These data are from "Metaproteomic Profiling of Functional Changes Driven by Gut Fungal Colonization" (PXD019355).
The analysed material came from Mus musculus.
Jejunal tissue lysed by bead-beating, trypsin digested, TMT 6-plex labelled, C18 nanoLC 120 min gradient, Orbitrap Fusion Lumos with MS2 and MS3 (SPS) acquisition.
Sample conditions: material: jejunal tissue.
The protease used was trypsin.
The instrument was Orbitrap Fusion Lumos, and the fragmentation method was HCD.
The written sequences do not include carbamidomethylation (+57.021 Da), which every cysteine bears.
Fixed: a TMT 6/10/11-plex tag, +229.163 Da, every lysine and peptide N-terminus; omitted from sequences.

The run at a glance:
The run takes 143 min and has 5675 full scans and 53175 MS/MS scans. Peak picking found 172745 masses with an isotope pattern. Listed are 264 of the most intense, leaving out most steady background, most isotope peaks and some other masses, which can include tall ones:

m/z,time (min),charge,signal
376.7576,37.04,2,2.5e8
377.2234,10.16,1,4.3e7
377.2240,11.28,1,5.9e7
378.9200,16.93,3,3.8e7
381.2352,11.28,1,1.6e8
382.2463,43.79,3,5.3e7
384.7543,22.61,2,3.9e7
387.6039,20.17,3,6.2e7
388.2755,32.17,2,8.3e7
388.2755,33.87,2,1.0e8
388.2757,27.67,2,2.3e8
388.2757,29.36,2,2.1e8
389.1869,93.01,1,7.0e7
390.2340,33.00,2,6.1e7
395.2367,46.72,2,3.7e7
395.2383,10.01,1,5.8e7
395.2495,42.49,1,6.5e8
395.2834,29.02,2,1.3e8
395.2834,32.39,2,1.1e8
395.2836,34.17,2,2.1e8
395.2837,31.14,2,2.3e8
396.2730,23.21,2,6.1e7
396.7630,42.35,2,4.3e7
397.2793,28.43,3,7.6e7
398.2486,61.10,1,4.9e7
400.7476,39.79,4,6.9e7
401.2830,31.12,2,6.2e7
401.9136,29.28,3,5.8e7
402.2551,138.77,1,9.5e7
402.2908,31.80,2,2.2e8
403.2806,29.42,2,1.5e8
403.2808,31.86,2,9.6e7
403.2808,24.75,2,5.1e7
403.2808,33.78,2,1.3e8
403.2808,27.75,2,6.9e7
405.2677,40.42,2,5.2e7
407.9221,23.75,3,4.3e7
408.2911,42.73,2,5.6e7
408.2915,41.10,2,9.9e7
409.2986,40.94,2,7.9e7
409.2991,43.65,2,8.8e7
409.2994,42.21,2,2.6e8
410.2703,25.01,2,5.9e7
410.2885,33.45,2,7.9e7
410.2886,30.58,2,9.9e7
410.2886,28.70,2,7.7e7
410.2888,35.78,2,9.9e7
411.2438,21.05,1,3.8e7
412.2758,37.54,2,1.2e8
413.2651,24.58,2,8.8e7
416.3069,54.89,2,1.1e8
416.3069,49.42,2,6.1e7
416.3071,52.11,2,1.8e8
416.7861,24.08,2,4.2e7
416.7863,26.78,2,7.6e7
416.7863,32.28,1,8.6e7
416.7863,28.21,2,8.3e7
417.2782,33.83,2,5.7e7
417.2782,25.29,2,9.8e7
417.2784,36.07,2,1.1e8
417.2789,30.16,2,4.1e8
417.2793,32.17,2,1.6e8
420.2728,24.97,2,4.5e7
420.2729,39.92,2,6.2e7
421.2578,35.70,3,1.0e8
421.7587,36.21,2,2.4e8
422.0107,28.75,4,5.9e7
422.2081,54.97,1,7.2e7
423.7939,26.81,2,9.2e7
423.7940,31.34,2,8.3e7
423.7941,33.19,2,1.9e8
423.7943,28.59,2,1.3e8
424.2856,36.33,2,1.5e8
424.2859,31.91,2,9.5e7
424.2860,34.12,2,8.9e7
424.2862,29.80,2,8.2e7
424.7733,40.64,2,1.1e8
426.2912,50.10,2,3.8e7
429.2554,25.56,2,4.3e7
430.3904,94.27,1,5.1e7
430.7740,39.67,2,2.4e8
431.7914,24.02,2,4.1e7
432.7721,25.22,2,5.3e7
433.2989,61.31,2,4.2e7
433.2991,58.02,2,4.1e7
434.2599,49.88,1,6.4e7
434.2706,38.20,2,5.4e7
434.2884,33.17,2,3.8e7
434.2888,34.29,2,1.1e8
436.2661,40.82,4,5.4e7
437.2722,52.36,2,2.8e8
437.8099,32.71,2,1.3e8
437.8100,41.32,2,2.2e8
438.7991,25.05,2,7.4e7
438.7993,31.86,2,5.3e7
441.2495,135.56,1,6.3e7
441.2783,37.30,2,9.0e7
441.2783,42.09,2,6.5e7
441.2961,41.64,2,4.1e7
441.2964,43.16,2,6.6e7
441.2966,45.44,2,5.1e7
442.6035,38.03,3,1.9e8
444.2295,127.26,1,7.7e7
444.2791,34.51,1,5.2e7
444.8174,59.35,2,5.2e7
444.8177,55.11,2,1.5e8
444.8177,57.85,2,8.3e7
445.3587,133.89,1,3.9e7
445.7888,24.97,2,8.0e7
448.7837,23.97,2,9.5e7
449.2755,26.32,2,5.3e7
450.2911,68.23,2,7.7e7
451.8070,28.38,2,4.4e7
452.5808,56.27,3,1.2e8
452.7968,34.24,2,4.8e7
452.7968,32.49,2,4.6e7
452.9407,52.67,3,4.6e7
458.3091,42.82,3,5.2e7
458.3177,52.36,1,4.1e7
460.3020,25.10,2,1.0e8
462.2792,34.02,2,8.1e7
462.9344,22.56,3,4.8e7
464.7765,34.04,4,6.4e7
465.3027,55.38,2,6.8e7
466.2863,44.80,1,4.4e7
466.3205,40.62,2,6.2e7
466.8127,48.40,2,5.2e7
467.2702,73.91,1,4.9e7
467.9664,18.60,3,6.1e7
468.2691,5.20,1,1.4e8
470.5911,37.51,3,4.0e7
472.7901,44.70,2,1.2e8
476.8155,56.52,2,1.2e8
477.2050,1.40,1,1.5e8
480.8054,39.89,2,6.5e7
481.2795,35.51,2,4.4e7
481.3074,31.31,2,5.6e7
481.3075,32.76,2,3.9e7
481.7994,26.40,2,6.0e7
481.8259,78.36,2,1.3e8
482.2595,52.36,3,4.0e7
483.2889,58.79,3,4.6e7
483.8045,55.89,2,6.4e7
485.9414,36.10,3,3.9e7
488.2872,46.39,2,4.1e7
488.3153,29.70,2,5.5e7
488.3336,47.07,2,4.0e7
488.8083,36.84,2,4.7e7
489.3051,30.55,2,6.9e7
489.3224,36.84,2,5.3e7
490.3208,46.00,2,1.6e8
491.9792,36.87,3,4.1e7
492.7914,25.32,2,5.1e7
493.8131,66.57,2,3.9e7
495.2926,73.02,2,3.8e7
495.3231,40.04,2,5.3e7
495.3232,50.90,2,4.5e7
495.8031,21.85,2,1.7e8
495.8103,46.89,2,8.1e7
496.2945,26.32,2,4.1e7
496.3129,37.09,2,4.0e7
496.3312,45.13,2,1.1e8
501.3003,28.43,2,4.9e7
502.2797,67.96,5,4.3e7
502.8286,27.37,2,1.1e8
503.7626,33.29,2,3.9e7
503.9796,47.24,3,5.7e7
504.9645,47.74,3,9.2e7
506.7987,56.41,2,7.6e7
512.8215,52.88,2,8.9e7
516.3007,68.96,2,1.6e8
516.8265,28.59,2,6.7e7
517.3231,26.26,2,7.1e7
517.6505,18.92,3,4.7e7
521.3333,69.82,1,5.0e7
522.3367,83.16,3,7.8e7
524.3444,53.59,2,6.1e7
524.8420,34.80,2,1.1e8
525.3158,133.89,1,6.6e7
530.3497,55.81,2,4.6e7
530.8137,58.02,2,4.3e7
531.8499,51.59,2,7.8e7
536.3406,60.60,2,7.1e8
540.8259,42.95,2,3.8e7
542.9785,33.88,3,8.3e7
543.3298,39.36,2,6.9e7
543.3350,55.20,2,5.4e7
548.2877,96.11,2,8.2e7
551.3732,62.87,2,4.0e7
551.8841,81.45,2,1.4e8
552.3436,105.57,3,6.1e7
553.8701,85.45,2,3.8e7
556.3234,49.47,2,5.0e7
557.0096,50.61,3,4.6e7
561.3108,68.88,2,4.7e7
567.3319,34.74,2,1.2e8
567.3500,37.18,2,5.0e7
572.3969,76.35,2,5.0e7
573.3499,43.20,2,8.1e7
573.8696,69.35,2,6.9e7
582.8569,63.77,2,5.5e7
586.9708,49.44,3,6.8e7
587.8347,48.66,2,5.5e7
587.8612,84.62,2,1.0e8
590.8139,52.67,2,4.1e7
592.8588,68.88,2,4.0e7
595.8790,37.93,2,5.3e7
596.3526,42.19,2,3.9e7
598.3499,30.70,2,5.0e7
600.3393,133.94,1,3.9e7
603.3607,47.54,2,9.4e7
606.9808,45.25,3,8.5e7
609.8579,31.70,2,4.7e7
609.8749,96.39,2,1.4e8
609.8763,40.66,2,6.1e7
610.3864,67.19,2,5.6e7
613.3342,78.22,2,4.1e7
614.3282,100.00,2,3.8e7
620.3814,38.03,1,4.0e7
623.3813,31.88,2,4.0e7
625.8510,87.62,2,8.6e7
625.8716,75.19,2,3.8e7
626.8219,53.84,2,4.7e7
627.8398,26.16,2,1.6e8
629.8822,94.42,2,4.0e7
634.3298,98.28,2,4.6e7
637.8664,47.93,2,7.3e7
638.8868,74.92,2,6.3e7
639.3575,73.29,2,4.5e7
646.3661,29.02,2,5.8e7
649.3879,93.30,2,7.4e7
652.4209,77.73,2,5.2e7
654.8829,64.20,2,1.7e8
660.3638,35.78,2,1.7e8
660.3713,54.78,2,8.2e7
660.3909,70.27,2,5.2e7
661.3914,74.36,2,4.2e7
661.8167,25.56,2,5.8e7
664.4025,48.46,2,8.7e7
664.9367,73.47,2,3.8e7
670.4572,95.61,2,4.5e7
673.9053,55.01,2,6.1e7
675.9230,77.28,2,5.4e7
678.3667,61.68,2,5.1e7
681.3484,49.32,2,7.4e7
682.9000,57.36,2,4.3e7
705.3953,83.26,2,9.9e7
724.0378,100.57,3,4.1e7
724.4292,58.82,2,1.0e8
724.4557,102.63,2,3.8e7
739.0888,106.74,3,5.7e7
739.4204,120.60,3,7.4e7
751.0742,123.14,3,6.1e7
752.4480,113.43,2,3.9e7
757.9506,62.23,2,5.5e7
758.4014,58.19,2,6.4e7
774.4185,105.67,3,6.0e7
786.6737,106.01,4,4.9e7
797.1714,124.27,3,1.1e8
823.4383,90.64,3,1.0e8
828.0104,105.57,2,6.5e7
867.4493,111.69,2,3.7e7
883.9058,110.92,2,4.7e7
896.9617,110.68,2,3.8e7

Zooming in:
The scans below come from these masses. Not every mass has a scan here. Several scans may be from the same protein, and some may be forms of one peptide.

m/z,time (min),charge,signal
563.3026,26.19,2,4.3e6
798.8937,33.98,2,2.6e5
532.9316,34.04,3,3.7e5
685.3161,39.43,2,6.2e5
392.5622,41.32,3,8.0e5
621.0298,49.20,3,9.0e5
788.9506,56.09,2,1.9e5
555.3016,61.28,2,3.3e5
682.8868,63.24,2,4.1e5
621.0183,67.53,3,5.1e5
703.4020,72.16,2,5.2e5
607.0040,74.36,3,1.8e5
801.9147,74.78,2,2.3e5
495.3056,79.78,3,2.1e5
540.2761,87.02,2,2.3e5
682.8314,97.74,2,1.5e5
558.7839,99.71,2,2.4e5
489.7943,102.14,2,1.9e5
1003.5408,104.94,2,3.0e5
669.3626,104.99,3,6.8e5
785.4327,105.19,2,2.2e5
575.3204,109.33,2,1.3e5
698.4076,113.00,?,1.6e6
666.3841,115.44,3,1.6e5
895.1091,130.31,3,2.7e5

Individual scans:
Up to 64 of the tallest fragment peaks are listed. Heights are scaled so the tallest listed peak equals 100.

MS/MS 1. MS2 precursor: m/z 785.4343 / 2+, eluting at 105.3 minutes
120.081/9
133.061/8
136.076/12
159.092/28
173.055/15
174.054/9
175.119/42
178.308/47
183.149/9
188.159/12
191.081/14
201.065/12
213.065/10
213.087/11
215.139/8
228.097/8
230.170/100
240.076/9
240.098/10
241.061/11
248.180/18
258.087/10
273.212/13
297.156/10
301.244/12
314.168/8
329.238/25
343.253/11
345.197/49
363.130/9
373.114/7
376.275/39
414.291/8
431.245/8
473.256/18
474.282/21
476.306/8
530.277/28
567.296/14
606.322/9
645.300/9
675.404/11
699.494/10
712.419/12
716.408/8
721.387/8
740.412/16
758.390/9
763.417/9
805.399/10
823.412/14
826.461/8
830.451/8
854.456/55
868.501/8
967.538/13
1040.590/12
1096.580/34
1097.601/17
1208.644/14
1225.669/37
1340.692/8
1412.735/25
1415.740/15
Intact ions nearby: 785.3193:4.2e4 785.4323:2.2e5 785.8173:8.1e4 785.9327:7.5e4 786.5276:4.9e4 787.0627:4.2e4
Ranking:
#1 DQGPLNIEWLR (prob. 0.99)
Protein: CAR-like soluble protein (Gm1123, Q1RME4)
Ions assigned:
y1: 175.119
y3: 474.282
y5: 716.408
y6: 830.451
y8: 1040.590
y9: 1097.601
y10: 1225.669
b1: 345.197
b2: 473.256
b3: 530.277
b5: 740.412
b6: 854.456
b7: 967.538
b8: 1096.580
y10-NH3: 1208.644
a5: 712.419
a6: 826.461
imm(W): 159.092
cleaved tag: 230.170

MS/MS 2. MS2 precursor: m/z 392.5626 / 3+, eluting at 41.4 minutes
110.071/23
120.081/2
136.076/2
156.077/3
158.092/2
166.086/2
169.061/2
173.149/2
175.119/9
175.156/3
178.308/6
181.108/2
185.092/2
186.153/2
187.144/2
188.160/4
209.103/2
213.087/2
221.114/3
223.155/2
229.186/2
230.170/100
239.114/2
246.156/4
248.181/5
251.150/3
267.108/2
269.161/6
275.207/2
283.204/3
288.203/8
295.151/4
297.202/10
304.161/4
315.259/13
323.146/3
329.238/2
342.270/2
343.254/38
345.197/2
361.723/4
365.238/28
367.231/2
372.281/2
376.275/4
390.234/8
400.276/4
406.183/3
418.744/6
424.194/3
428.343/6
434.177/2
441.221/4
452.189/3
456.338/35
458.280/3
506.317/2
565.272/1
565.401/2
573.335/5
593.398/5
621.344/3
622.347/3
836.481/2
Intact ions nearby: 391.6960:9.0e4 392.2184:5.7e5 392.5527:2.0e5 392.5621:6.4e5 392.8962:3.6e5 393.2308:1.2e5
Ranking:
#1 LIHEGGAHI (prob. 0.99)
Protein: NADPH--cytochrome P450 reductase (Por, P37040)
Ions assigned:
y2: 269.161
b1: 343.254
b2: 456.338
b3: 593.398
b3^2+: 297.202
b4^2+: 361.723
b5^2+: 390.234
b6: 836.481
b6^2+: 418.744
y2-H2O: 251.150
y6-H2O: 565.272
a1: 315.259
a2: 428.343
a3: 565.401
int(GGAH): 323.146
imm(H): 110.071
cleaved tag: 230.170

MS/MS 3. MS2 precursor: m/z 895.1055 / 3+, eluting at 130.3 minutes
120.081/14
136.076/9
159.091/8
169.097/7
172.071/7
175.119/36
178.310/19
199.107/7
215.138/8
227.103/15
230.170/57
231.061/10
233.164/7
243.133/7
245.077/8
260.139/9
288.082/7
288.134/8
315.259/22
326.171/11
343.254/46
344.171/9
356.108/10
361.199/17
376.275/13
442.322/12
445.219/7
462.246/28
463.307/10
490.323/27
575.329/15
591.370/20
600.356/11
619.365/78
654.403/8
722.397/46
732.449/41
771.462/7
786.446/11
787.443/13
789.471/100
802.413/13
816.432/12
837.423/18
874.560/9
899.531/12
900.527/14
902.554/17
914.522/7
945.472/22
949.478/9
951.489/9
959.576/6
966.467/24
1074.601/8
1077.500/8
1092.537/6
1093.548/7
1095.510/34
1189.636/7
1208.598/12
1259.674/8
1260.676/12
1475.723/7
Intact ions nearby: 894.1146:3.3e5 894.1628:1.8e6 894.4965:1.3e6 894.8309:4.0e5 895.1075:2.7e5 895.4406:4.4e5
Ranking:
#1 IFELGLGDDDGNLEEDFITWR (prob. 0.99)
Protein: NADPH--cytochrome P450 reductase (Por, P37040)
Ions assigned:
y1: 175.119
y2: 361.199
y3: 462.246
y4: 575.329
y5: 722.397
y6: 837.423
y7: 966.467
y8: 1095.510
y9: 1208.598
b1: 343.254
b2: 490.323
b3: 619.365
b4: 732.449
b5: 789.471
b6: 902.554
b7: 959.576
b8: 1074.601
b9: 1189.636
b12: 1475.723
y2-NH3: 344.171
y3-NH3: 445.219
y8-H2O: 1077.500
b5-H2O: 771.462
a1: 315.259
a3: 591.370
a6: 874.560
int(GN): 172.071
int(IT): 215.138
int(DD): 231.061
int(EL): 243.133
int(ED): 245.077
int(TW-CO): 260.139
int(GDD): 288.082
int(TW): 288.134
imm(F): 120.081
imm(W): 159.091
cleaved tag: 230.170

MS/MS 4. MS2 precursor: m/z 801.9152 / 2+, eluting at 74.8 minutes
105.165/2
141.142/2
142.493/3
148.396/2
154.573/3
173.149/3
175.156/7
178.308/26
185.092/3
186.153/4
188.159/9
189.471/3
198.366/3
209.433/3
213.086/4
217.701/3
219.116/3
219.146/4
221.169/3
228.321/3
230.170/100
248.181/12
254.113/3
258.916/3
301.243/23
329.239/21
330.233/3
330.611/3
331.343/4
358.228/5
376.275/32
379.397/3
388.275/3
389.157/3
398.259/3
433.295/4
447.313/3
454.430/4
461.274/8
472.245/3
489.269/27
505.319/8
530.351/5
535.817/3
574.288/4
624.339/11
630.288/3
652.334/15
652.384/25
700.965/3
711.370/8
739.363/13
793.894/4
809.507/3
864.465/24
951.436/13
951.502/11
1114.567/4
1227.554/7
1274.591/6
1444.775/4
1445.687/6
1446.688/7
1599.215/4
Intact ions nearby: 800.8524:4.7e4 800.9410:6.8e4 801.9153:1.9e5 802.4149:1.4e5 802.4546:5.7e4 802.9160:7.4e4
Ranking:
#1 VCYSPDFEK (prob. 0.99)
Protein: Glutathione S-transferase Mu 2 (Gstm2, P15626) (or a close relative)
Ions assigned:
y1: 376.275
y2: 505.319
y3: 652.384
y5: 864.465
y6: 951.502
y7: 1114.567
y8: 1274.591
b1: 329.239
b2: 489.269
b3: 652.334
b4: 739.363
b6: 951.436
b8: 1227.554
a1: 301.243
a2: 461.274
a3: 624.339
a4: 711.370
int(SP): 185.092
int(PD): 213.086
cleaved tag: 230.170

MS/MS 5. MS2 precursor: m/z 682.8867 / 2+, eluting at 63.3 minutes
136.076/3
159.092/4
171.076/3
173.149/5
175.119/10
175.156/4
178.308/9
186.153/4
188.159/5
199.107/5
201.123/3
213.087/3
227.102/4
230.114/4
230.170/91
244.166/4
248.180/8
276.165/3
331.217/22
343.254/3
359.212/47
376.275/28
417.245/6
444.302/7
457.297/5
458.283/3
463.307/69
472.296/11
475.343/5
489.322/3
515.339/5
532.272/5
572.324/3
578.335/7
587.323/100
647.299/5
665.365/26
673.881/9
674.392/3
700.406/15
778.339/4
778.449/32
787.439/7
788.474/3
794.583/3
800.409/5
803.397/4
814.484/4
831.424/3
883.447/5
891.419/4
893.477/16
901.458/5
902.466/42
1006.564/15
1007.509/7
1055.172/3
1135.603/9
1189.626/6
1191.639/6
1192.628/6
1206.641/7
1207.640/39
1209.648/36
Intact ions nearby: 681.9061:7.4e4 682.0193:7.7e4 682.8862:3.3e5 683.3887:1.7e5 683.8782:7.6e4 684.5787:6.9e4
Ranking:
#1 ELDISDSK (prob. 0.99)
Protein: NADPH--cytochrome P450 reductase (Por, P37040)
Ions assigned:
y1: 376.275
y2: 463.307
y3: 578.335
y4: 665.365
y5: 778.449
y6: 893.477
y7: 1006.564
b1: 359.212
b2: 472.296
b3: 587.323
b4: 700.406
b5: 787.439
b6: 902.466
a1: 331.217
a2: 444.302
parent-H2O^2+: 673.881
int(IS): 201.123
cleaved tag: 230.170

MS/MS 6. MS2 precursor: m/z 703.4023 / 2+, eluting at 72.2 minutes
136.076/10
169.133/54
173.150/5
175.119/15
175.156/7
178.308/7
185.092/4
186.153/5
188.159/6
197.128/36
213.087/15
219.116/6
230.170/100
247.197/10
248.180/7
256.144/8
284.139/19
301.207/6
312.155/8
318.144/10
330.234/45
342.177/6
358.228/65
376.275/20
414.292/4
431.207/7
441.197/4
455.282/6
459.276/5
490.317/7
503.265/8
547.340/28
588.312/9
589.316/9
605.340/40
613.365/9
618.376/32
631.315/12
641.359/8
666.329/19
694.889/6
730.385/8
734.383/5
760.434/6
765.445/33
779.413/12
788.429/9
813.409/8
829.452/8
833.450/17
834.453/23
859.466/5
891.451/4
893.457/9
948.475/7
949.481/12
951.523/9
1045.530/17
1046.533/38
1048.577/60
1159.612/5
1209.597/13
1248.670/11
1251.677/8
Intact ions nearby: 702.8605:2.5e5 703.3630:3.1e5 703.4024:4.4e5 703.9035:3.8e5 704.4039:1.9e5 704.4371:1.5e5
Ranking:
#1 QPWFAGNK (prob. 0.99)
Protein: Glutathione S-transferase Mu 2 (Gstm2, P15626)
Ions assigned:
y1: 376.275
y2: 490.317
y3: 547.340
y4: 618.376
y5: 765.445
y6: 951.523
y7: 1048.577
b1: 358.228
b2: 455.282
b3: 641.359
b4: 788.429
b5: 859.466
a1: 330.234
a3: 613.365
a4: 760.434
parent-NH3^2+: 694.889
int(PWF): 431.207
cleaved tag: 230.170

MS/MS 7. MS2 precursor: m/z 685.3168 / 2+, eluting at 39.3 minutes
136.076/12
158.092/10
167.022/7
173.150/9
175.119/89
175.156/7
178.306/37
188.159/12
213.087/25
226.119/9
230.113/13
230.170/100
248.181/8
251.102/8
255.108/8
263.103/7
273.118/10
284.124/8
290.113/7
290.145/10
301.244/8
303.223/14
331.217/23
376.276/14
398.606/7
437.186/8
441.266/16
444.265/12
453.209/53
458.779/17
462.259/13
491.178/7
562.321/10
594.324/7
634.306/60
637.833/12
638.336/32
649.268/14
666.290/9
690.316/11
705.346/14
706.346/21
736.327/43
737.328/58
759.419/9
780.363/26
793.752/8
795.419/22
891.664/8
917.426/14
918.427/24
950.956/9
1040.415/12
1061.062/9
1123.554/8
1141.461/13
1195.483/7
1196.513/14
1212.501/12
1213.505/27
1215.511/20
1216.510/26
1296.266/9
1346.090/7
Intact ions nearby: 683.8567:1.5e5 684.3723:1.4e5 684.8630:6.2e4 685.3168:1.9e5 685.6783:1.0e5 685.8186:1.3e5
Ranking:
#1 TMGDAPDYDR (prob. 0.99)
Protein: Glutathione S-transferase Mu 2 (Gstm2, P15626) (or a close relative)
Ions assigned:
y1: 175.119
y2: 290.145
y3: 453.209
y6: 736.327
b1: 331.217
b2: 462.259
b4: 634.306
b5: 705.346
b7: 917.426
y1-NH3: 158.092
y2-NH3: 273.118
a1: 303.223
int(DAP): 284.124
int(PDYD): 491.178
imm(Y): 136.076
cleaved tag: 230.170

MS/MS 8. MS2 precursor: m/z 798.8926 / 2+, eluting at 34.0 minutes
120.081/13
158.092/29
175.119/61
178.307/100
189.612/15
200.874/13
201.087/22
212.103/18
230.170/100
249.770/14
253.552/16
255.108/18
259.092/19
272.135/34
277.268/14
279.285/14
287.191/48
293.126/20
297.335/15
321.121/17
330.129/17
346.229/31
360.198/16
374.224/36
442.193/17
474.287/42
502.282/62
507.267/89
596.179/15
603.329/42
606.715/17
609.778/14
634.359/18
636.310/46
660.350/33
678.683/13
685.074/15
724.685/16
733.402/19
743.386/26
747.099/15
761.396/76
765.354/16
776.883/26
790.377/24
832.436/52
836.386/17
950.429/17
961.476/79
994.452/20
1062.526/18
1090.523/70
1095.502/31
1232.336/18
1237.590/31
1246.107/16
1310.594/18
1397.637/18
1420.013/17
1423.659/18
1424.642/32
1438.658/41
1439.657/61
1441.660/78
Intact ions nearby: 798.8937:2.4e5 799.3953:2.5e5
Ranking:
#1 GSQTGTAEEFANR (prob. 0.99)
Protein: NADPH--cytochrome P450 reductase (Por, P37040)
Ions assigned:
y1: 175.119
y3: 360.198
y4: 507.267
y5: 636.310
y6: 765.354
y7: 836.386
y9: 994.452
y10: 1095.502
y12: 1310.594
b1: 287.191
b2: 374.224
b3: 502.282
b4: 603.329
b5: 660.350
b6: 761.396
b7: 832.436
b8: 961.476
b9: 1090.523
b10: 1237.590
y1-NH3: 158.092
y2-NH3: 272.135
b6-H2O: 743.386
a2: 346.229
a3: 474.287
a6: 733.402
a9: 1062.526
parent-NH3^2+: 790.377
int(AE): 201.087
int(EE): 259.092
int(AEE): 330.129
imm(F): 120.081
cleaved tag: 230.170

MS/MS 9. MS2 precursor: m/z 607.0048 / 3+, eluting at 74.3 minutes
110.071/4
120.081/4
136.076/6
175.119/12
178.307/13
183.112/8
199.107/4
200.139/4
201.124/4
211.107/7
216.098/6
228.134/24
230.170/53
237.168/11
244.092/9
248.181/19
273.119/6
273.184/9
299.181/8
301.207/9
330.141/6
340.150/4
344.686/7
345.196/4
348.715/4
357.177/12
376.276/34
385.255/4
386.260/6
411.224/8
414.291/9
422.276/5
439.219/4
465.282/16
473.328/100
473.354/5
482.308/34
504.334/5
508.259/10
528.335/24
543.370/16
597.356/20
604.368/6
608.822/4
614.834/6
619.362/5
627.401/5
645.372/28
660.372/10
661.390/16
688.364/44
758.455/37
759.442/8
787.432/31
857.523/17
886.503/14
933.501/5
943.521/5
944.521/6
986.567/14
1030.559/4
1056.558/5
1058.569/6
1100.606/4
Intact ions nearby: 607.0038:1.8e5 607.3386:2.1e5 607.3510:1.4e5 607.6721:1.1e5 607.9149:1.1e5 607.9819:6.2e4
Ranking:
#1 ALNCVVGSQGMPK (prob. 0.99)
Protein: T-complex protein 1 subunit alpha (Tcp1, P11983)
Ions assigned:
y1: 376.276
y2: 473.328
y2^2+: 237.168
y3: 604.368
y4: 661.390
y7: 933.501
b1: 301.207
b2: 414.291
b3: 528.335
b4: 688.364
b5: 787.432
b6: 886.503
b7: 943.521
b8: 1030.559
a4: 660.372
a5: 759.442
int(GSQ): 273.119
int(GSQG): 330.141
cleaved tag: 230.170

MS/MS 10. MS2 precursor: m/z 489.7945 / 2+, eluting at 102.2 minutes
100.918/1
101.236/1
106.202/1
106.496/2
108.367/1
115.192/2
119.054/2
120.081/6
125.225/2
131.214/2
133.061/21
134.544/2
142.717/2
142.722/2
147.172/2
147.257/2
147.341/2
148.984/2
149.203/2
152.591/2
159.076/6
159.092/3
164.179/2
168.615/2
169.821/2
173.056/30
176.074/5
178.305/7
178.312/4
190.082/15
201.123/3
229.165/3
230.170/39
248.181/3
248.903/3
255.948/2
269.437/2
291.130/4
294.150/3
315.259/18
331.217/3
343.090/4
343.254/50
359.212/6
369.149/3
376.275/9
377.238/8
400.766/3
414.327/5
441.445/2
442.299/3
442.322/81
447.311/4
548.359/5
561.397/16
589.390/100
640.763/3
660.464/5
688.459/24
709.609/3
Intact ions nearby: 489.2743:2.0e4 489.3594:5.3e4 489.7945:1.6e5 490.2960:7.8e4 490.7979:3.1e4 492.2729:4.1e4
Ranking:
#1 IVFVTGN (prob. 0.95)
Protein: Inosine triphosphate pyrophosphatase (Itpa, Q9D892)
Ions assigned:
y1: 133.061
y2: 190.082
y3: 291.130
b1: 343.254
b2: 442.322
b3: 589.390
b4: 688.459
y2-NH3: 173.056
a1: 315.259
a2: 414.327
a3: 561.397
a4: 660.464
int(TG): 159.076
int(VT): 201.123
imm(F): 120.081
cleaved tag: 230.170

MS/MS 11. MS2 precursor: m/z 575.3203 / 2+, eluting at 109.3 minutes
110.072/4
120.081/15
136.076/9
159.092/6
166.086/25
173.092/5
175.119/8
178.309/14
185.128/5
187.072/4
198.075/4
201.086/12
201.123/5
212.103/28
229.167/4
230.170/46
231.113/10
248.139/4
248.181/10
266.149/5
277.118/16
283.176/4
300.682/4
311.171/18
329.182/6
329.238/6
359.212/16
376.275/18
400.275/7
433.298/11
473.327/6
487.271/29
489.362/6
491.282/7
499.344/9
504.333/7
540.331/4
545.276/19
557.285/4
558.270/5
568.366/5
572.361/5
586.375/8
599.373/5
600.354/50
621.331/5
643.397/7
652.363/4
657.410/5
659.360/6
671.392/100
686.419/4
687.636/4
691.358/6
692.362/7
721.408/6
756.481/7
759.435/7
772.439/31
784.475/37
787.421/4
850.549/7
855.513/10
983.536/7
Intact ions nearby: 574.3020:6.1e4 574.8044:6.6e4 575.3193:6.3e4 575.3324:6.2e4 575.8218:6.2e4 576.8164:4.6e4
Ranking:
#1 EQLAIAEF (prob. 0.99)
Protein: T-complex protein 1 subunit alpha (Tcp1, P11983)
Ions assigned:
y1: 166.086
b1: 359.212
b2: 487.271
b3: 600.354
b4: 671.392
b5: 784.475
b6: 855.513
y2-H2O: 277.118
a3: 572.361
a4: 643.397
a5: 756.481
imm(F): 120.081
cleaved tag: 230.170

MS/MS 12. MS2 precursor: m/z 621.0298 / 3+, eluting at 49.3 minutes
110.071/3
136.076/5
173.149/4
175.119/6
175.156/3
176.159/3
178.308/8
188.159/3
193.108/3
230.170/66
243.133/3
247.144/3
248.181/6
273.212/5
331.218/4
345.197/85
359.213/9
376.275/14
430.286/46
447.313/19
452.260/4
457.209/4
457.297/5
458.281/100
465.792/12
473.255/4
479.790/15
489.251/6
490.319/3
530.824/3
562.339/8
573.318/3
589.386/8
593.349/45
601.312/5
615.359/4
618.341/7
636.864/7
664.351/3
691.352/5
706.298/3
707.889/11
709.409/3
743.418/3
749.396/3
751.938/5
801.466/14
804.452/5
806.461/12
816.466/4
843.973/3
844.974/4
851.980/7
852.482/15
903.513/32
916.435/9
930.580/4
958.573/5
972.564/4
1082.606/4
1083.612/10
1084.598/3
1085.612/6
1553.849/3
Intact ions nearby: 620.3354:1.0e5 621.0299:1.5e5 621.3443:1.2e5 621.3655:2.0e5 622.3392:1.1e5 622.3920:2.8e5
Ranking:
#1 ENQKPPFDAK (prob. 0.99)
Protein: NADPH--cytochrome P450 reductase (Por, P37040)
Ions assigned:
y1: 376.275
y2: 447.313
y3: 562.339
y4: 709.409
y5: 806.461
y6: 903.513
y6^2+: 452.260
y9^2+: 751.938
b1: 359.213
b2: 473.255
b3: 601.312
b4: 958.573
b4^2+: 479.790
b8^2+: 707.889
y2-NH3: 430.286
a1: 331.218
a3: 573.318
a4: 930.580
parent-NH3^3+: 615.359
int(PPFD): 457.209
cleaved tag: 230.170

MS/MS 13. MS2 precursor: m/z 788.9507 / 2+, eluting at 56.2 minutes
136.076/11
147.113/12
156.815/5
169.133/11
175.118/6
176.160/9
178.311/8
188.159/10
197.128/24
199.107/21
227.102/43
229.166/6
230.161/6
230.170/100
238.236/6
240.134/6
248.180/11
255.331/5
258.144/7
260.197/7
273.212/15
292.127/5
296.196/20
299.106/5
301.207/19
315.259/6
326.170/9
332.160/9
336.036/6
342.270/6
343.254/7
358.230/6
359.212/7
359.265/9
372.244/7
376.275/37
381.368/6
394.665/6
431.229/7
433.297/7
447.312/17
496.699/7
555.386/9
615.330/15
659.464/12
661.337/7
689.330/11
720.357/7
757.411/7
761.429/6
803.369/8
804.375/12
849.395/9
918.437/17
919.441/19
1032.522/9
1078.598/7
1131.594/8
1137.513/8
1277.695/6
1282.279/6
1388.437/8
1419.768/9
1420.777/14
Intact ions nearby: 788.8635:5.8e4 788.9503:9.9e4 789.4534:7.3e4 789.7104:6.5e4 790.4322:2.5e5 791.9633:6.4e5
Ranking:
#1 AAQDSTDLVAK (prob. 0.99)
Protein: T-complex protein 1 subunit alpha (Tcp1, P11983)
Ions assigned:
y1: 376.275
y2: 447.312
y4: 659.464
b1: 301.207
b2: 372.244
b4: 615.330
b7: 918.437
a1: 273.212
cleaved tag: 230.170
b7 isotope: 919.441

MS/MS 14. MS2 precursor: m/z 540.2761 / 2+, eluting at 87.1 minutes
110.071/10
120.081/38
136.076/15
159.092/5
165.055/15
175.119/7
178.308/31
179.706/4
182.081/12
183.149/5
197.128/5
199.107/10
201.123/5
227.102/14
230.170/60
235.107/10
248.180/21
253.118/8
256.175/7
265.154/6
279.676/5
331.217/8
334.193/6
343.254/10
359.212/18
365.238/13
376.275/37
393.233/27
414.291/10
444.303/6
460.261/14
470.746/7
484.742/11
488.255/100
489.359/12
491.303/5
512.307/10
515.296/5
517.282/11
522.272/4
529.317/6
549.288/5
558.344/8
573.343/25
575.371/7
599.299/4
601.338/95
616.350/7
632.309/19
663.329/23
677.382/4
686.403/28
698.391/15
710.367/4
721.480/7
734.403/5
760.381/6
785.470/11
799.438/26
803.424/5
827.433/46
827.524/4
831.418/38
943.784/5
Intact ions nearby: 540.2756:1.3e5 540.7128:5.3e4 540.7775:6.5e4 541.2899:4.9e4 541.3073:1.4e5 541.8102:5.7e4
Ranking:
#1 EEIPEFS (prob. 0.90)
Protein: NADPH--cytochrome P450 reductase (Por, P37040)
Ions assigned:
y2: 253.118
b1: 359.212
b2: 488.255
b3: 601.338
b4: 698.391
b5: 827.433
y2-H2O: 235.107
a1: 331.217
a2: 460.261
a3: 573.343
a5: 799.438
imm(F): 120.081
cleaved tag: 230.170

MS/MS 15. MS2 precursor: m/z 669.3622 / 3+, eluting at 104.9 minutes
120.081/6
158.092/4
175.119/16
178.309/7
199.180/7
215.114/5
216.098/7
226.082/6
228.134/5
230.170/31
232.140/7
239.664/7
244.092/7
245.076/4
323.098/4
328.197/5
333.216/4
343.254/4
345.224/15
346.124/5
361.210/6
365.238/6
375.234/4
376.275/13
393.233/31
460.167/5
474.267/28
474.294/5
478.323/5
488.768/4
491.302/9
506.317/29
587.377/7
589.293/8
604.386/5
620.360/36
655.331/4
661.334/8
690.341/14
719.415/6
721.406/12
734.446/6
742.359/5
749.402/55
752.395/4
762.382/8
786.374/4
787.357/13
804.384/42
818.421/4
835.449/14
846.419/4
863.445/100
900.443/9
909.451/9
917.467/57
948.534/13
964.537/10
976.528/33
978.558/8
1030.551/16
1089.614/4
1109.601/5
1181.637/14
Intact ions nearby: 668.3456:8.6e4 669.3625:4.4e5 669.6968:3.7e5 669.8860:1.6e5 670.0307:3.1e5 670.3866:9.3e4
Ranking:
#1 YINENLIINTDELGR (prob. 0.99)
Protein: T-complex protein 1 subunit alpha (Tcp1, P11983)
Ions assigned:
y1: 175.119
y2: 232.140
y3: 345.224
y4: 474.267
y5: 589.293
y6: 690.341
y7: 804.384
y8: 917.467
y9: 1030.551
b1: 393.233
b2: 506.317
b3: 620.360
b4: 749.402
b5: 863.445
b6: 976.528
b7: 1089.614
y1-NH3: 158.092
y2-NH3: 215.114
y3-NH3: 328.197
y7-H2O: 786.374
y7-NH3: 787.357
y8-NH3: 900.443
b5-NH3: 846.419
a1: 365.238
a2: 478.323
a4: 721.406
a5: 835.449
a6: 948.534
int(NT): 216.098
int(NE-H2O): 226.082
int(IN): 228.134
int(NE): 244.092
int(DE): 245.076
int(TDE): 346.124
int(NTDE): 460.167
cleaved tag: 230.170
Looks chimeric with: MLLFTEVTR [z=2] - y3 375.234, b2 474.294, b3 587.377, b4 734.446, y6 752.395, b6 964.537, y8 978.558

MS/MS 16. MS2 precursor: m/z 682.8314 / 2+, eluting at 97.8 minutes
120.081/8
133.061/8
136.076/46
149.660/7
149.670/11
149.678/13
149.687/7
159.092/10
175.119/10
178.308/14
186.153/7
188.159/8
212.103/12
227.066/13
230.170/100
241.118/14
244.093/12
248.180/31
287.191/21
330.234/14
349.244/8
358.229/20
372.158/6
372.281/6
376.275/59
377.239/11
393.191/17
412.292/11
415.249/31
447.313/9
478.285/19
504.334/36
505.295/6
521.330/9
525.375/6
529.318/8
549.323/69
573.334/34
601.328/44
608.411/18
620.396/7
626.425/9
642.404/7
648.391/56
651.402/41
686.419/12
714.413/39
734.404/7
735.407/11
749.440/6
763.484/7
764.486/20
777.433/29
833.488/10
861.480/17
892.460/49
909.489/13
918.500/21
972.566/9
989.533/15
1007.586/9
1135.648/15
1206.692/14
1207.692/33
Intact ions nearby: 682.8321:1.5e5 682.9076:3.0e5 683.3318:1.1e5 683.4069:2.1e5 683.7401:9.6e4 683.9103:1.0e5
Ranking:
#1 FTAVEDQYY (prob. 0.95)
Protein: Four and a half LIM domains protein 1 (Fhl1, P97447)
Ions assigned:
b1: 377.239
b2: 478.285
b3: 549.323
b4: 648.391
b5: 777.433
b6: 892.460
a1: 349.244
a3: 521.330
a4: 620.396
a5: 749.440
imm(F): 120.081
imm(Y): 136.076
cleaved tag: 230.170

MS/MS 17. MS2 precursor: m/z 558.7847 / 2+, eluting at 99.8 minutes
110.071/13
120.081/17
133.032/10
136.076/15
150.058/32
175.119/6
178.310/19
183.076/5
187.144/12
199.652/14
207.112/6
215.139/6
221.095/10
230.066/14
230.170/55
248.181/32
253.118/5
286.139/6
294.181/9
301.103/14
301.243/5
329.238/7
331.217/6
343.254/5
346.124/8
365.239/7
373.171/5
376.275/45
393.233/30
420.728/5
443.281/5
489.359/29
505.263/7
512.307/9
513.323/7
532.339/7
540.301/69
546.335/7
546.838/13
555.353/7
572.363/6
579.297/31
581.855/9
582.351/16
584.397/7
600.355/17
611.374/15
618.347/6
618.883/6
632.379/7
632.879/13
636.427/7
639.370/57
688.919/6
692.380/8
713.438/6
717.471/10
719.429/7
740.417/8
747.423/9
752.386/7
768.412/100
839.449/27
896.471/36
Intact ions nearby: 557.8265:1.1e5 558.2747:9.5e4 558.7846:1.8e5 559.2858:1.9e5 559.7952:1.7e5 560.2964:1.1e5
Ranking:
#1 YFVEAGAM (prob. 0.99)
Protein: T-complex protein 1 subunit alpha (Tcp1, P11983)
Ions assigned:
y1: 150.058
y2: 221.095
b1: 393.233
b2: 540.301
b3: 639.370
b4: 768.412
b5: 839.449
b6: 896.471
a1: 365.239
a2: 512.307
a3: 611.374
a4: 740.417
imm(F): 120.081
imm(Y): 136.076
cleaved tag: 230.170

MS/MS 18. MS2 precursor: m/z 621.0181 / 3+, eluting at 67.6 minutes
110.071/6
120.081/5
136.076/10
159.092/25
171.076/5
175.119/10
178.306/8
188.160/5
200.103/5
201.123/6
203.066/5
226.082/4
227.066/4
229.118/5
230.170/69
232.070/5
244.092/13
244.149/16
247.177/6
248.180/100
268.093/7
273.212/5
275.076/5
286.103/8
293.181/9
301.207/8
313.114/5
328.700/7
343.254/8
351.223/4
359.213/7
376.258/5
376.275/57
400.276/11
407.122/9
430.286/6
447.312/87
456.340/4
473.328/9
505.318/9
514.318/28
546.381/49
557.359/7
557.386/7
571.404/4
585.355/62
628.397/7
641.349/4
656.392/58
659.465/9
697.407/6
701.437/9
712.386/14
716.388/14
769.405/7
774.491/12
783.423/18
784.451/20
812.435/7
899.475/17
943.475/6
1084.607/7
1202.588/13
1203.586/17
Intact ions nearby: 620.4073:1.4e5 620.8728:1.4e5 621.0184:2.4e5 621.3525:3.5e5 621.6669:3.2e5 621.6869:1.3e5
Relative to scan 13, this peptide measures about 284.15 Da heavier. The peaks in common include that scan's b1, y1, y2 and y4. Moved by the same mass: that scan's b2 to 656.392 (b5 here), b4 to 899.475 (b7 here), b7 to 1202.588 (b10 here).
Ranking:
#1 AVNAAQDSTDLVAK (prob. 0.99)
Protein: T-complex protein 1 subunit alpha (Tcp1, P11983)
Ions assigned:
y1: 376.275
y2: 447.312
y3: 546.381
y4: 659.465
y5: 774.491
b1: 301.207
b2: 400.276
b3: 514.318
b4: 585.355
b5: 656.392
b6: 784.451
b7: 899.475
b10: 1202.588
y2-NH3: 430.286
a1: 273.212
a4: 557.359
a5: 628.397
int(AQ): 200.103
int(DL-CO): 201.123
int(DS): 203.066
int(DL): 229.118
int(QD): 244.092
cleaved tag: 230.170
b10 isotope: 1203.586

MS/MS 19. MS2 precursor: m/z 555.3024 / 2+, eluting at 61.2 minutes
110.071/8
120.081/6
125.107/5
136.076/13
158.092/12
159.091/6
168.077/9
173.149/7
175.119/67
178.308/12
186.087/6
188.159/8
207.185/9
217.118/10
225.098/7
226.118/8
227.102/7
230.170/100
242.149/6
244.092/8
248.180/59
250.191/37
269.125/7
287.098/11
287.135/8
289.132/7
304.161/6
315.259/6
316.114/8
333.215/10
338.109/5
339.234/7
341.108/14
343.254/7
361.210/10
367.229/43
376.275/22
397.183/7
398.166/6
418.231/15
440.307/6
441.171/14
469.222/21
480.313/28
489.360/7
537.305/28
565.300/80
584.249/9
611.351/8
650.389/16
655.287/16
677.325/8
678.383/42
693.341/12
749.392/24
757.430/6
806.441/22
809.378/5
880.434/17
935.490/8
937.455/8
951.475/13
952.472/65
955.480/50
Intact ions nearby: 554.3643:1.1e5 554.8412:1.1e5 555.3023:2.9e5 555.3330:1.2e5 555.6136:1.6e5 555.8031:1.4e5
Ranking:
#1 MGFIQER (prob. 0.98)
Protein: NADPH--cytochrome P450 reductase (Por, P37040)
Ions assigned:
y1: 175.119
y2: 304.161
y6: 749.392
b1: 361.210
b2: 418.231
b3: 565.300
b4: 678.383
b5: 806.441
b6: 935.490
y1-NH3: 158.092
y2-NH3: 287.135
a1: 333.215
a3: 537.305
a4: 650.389
imm(F): 120.081
cleaved tag: 230.170

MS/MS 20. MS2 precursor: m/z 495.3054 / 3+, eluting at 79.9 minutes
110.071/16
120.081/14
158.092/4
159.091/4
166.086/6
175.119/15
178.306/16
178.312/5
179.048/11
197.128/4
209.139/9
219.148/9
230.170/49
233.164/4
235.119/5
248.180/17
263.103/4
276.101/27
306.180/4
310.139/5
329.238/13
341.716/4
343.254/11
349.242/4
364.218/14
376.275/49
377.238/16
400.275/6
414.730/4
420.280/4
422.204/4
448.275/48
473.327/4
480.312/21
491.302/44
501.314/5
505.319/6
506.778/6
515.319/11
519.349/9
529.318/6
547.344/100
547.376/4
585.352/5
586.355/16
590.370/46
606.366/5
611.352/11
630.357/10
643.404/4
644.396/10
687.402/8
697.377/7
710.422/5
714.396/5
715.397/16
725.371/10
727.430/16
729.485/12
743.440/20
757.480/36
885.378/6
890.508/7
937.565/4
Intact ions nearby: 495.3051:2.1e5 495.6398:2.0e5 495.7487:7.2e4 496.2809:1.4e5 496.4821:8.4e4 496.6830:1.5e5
Ranking:
#1 FAVPLHVDK (prob. 0.99)
Protein: Beta,beta-carotene 15,15'-dioxygenase (Bco1, Q9JJS6)
Ions assigned:
y1: 376.275
y2: 491.302
y3: 590.370
y4: 727.430
y4^2+: 364.218
y6: 937.565
b1: 377.238
b2: 448.275
b3: 547.344
b4: 644.396
b5: 757.480
a1: 349.242
a2: 420.280
a3: 519.349
a5: 729.485
int(VP): 197.128
imm(H): 110.071
imm(F): 120.081
cleaved tag: 230.170

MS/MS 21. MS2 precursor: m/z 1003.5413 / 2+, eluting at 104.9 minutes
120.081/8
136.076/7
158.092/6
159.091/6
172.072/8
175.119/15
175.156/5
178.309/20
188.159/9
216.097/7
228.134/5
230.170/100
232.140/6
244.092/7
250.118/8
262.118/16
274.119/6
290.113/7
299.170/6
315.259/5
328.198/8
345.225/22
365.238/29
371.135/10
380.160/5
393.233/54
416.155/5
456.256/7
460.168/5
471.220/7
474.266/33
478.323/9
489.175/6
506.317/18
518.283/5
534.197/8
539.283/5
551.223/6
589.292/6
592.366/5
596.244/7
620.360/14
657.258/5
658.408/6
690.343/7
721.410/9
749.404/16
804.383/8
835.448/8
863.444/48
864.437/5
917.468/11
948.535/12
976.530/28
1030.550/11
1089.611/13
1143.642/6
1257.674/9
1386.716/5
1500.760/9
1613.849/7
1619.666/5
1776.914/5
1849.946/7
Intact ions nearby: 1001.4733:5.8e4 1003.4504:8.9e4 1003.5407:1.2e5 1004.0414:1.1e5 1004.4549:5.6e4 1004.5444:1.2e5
The same neutral mass as scan 15, in a different charge state and at about the same time. Recurring here: scan 15's y2, y3, y4, y5, y6, y7, y8 and y9.
Ranking:
#1 YINENLIINTDELGR (prob. 0.99)
Protein: T-complex protein 1 subunit alpha (Tcp1, P11983)
Ions assigned:
y1: 175.119
y2: 232.140
y3: 345.225
y4: 474.266
y5: 589.292
y6: 690.343
y7: 804.383
y8: 917.468
y9: 1030.550
y10: 1143.642
y11: 1257.674
y12: 1386.716
y13: 1500.760
y14: 1613.849
b1: 393.233
b2: 506.317
b3: 620.360
b4: 749.404
b5: 863.444
b6: 976.530
b7: 1089.611
y1-NH3: 158.092
y3-NH3: 328.198
y4-H2O: 456.256
a1: 365.238
a2: 478.323
a3: 592.366
a4: 721.410
a5: 835.448
a6: 948.535
int(NT): 216.097
int(IN): 228.134
int(NE): 244.092
int(NTDE): 460.168
int(INEN): 471.220
imm(Y): 136.076
cleaved tag: 230.170

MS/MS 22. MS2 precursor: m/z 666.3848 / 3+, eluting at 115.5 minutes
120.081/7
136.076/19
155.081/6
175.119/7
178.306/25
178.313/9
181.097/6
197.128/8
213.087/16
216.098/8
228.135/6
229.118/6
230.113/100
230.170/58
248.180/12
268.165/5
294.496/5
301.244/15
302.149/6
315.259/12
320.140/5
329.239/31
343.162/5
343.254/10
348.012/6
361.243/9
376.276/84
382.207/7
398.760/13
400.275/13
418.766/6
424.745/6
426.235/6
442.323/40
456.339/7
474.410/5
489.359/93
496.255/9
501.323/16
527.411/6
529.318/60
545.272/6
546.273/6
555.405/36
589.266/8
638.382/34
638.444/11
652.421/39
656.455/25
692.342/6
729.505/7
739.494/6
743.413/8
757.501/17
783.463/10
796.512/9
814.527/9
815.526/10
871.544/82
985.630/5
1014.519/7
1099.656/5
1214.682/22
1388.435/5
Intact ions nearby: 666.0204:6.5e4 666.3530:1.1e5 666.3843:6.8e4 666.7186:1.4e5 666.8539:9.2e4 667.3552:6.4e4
Ranking:
#1 VILTTGGIDDMYLK (prob. 0.99)
Protein: T-complex protein 1 subunit alpha (Tcp1, P11983)
Ions assigned:
y1: 376.276
y2: 489.359
y3: 652.421
y4: 783.463
b1: 329.239
b2: 442.323
b3: 555.405
b4: 656.455
b5: 757.501
b6: 814.527
b7: 871.544
b9: 1099.656
b10: 1214.682
b4-H2O: 638.444
b5-H2O: 739.494
b6-H2O: 796.512
a1: 301.244
a3: 527.411
a5: 729.505
int(TGG): 216.098
int(GGI): 228.135
int(ID): 229.118
int(GGID): 343.162
imm(Y): 136.076
cleaved tag: 230.170

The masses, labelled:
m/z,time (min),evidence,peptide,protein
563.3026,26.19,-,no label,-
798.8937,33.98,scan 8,GSQTGTAEEFANR,Por
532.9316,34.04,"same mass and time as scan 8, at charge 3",GSQTGTAEEFANR,Por
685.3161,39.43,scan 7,TMGDAPDYDR,Gstm2 (or a close relative)
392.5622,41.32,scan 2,LIHEGGAHI,Por
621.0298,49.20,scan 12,ENQKPPFDAK,Por
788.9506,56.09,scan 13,AAQDSTDLVAK,Tcp1
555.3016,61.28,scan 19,MGFIQER,Por
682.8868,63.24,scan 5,ELDISDSK,Por
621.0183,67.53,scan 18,AVNAAQDSTDLVAK,Tcp1
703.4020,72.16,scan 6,QPWFAGNK,Gstm2
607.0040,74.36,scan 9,ALNCVVGSQGMPK,Tcp1
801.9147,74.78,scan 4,VCYSPDFEK,Gstm2 (or a close relative)
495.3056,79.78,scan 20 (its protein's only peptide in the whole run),FAVPLHVDK,Bco1 (rests on one peptide)
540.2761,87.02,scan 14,EEIPEFS,Por
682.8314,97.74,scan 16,FTAVEDQYY,Fhl1
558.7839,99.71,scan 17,YFVEAGAM,Tcp1
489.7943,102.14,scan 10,IVFVTGN,Itpa
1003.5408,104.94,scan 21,YINENLIINTDELGR,Tcp1
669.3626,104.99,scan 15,YINENLIINTDELGR,Tcp1
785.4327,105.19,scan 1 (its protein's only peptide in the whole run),DQGPLNIEWLR,CAR-like soluble protein (Q1RME4) (rests on one peptide)
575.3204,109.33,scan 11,EQLAIAEF,Tcp1
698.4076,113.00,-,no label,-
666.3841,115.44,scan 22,VILTTGGIDDMYLK,Tcp1
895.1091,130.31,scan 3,IFELGLGDDDGNLEEDFITWR,Por

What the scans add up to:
- Scans 2, 3, 5, 8, 12, 14 and 19: 7 peptides of NADPH--cytochrome P450 reductase (Por, P37040). These scans cover residues 49-55, 85-97, 200-220, 270-279, 304-311, 541-547 and 619-627 of its 678 residues.
- Scans 4, 6 and 7: 3 peptides of Glutathione S-transferase Mu 2 (Gstm2, P15626). These scans cover residues 34-43, 114-122 and 145-152 of its 218 residues. 2 of the peptides could also come from a close relative.
- Scans 9, 11, 13, 15, 17, 18, 21 and 22: 7 peptides of T-complex protein 1 subunit alpha (Tcp1, P11983). These scans cover residues 131-145, 215-227, 285-306, 434-441 and 453-466 of its 556 residues.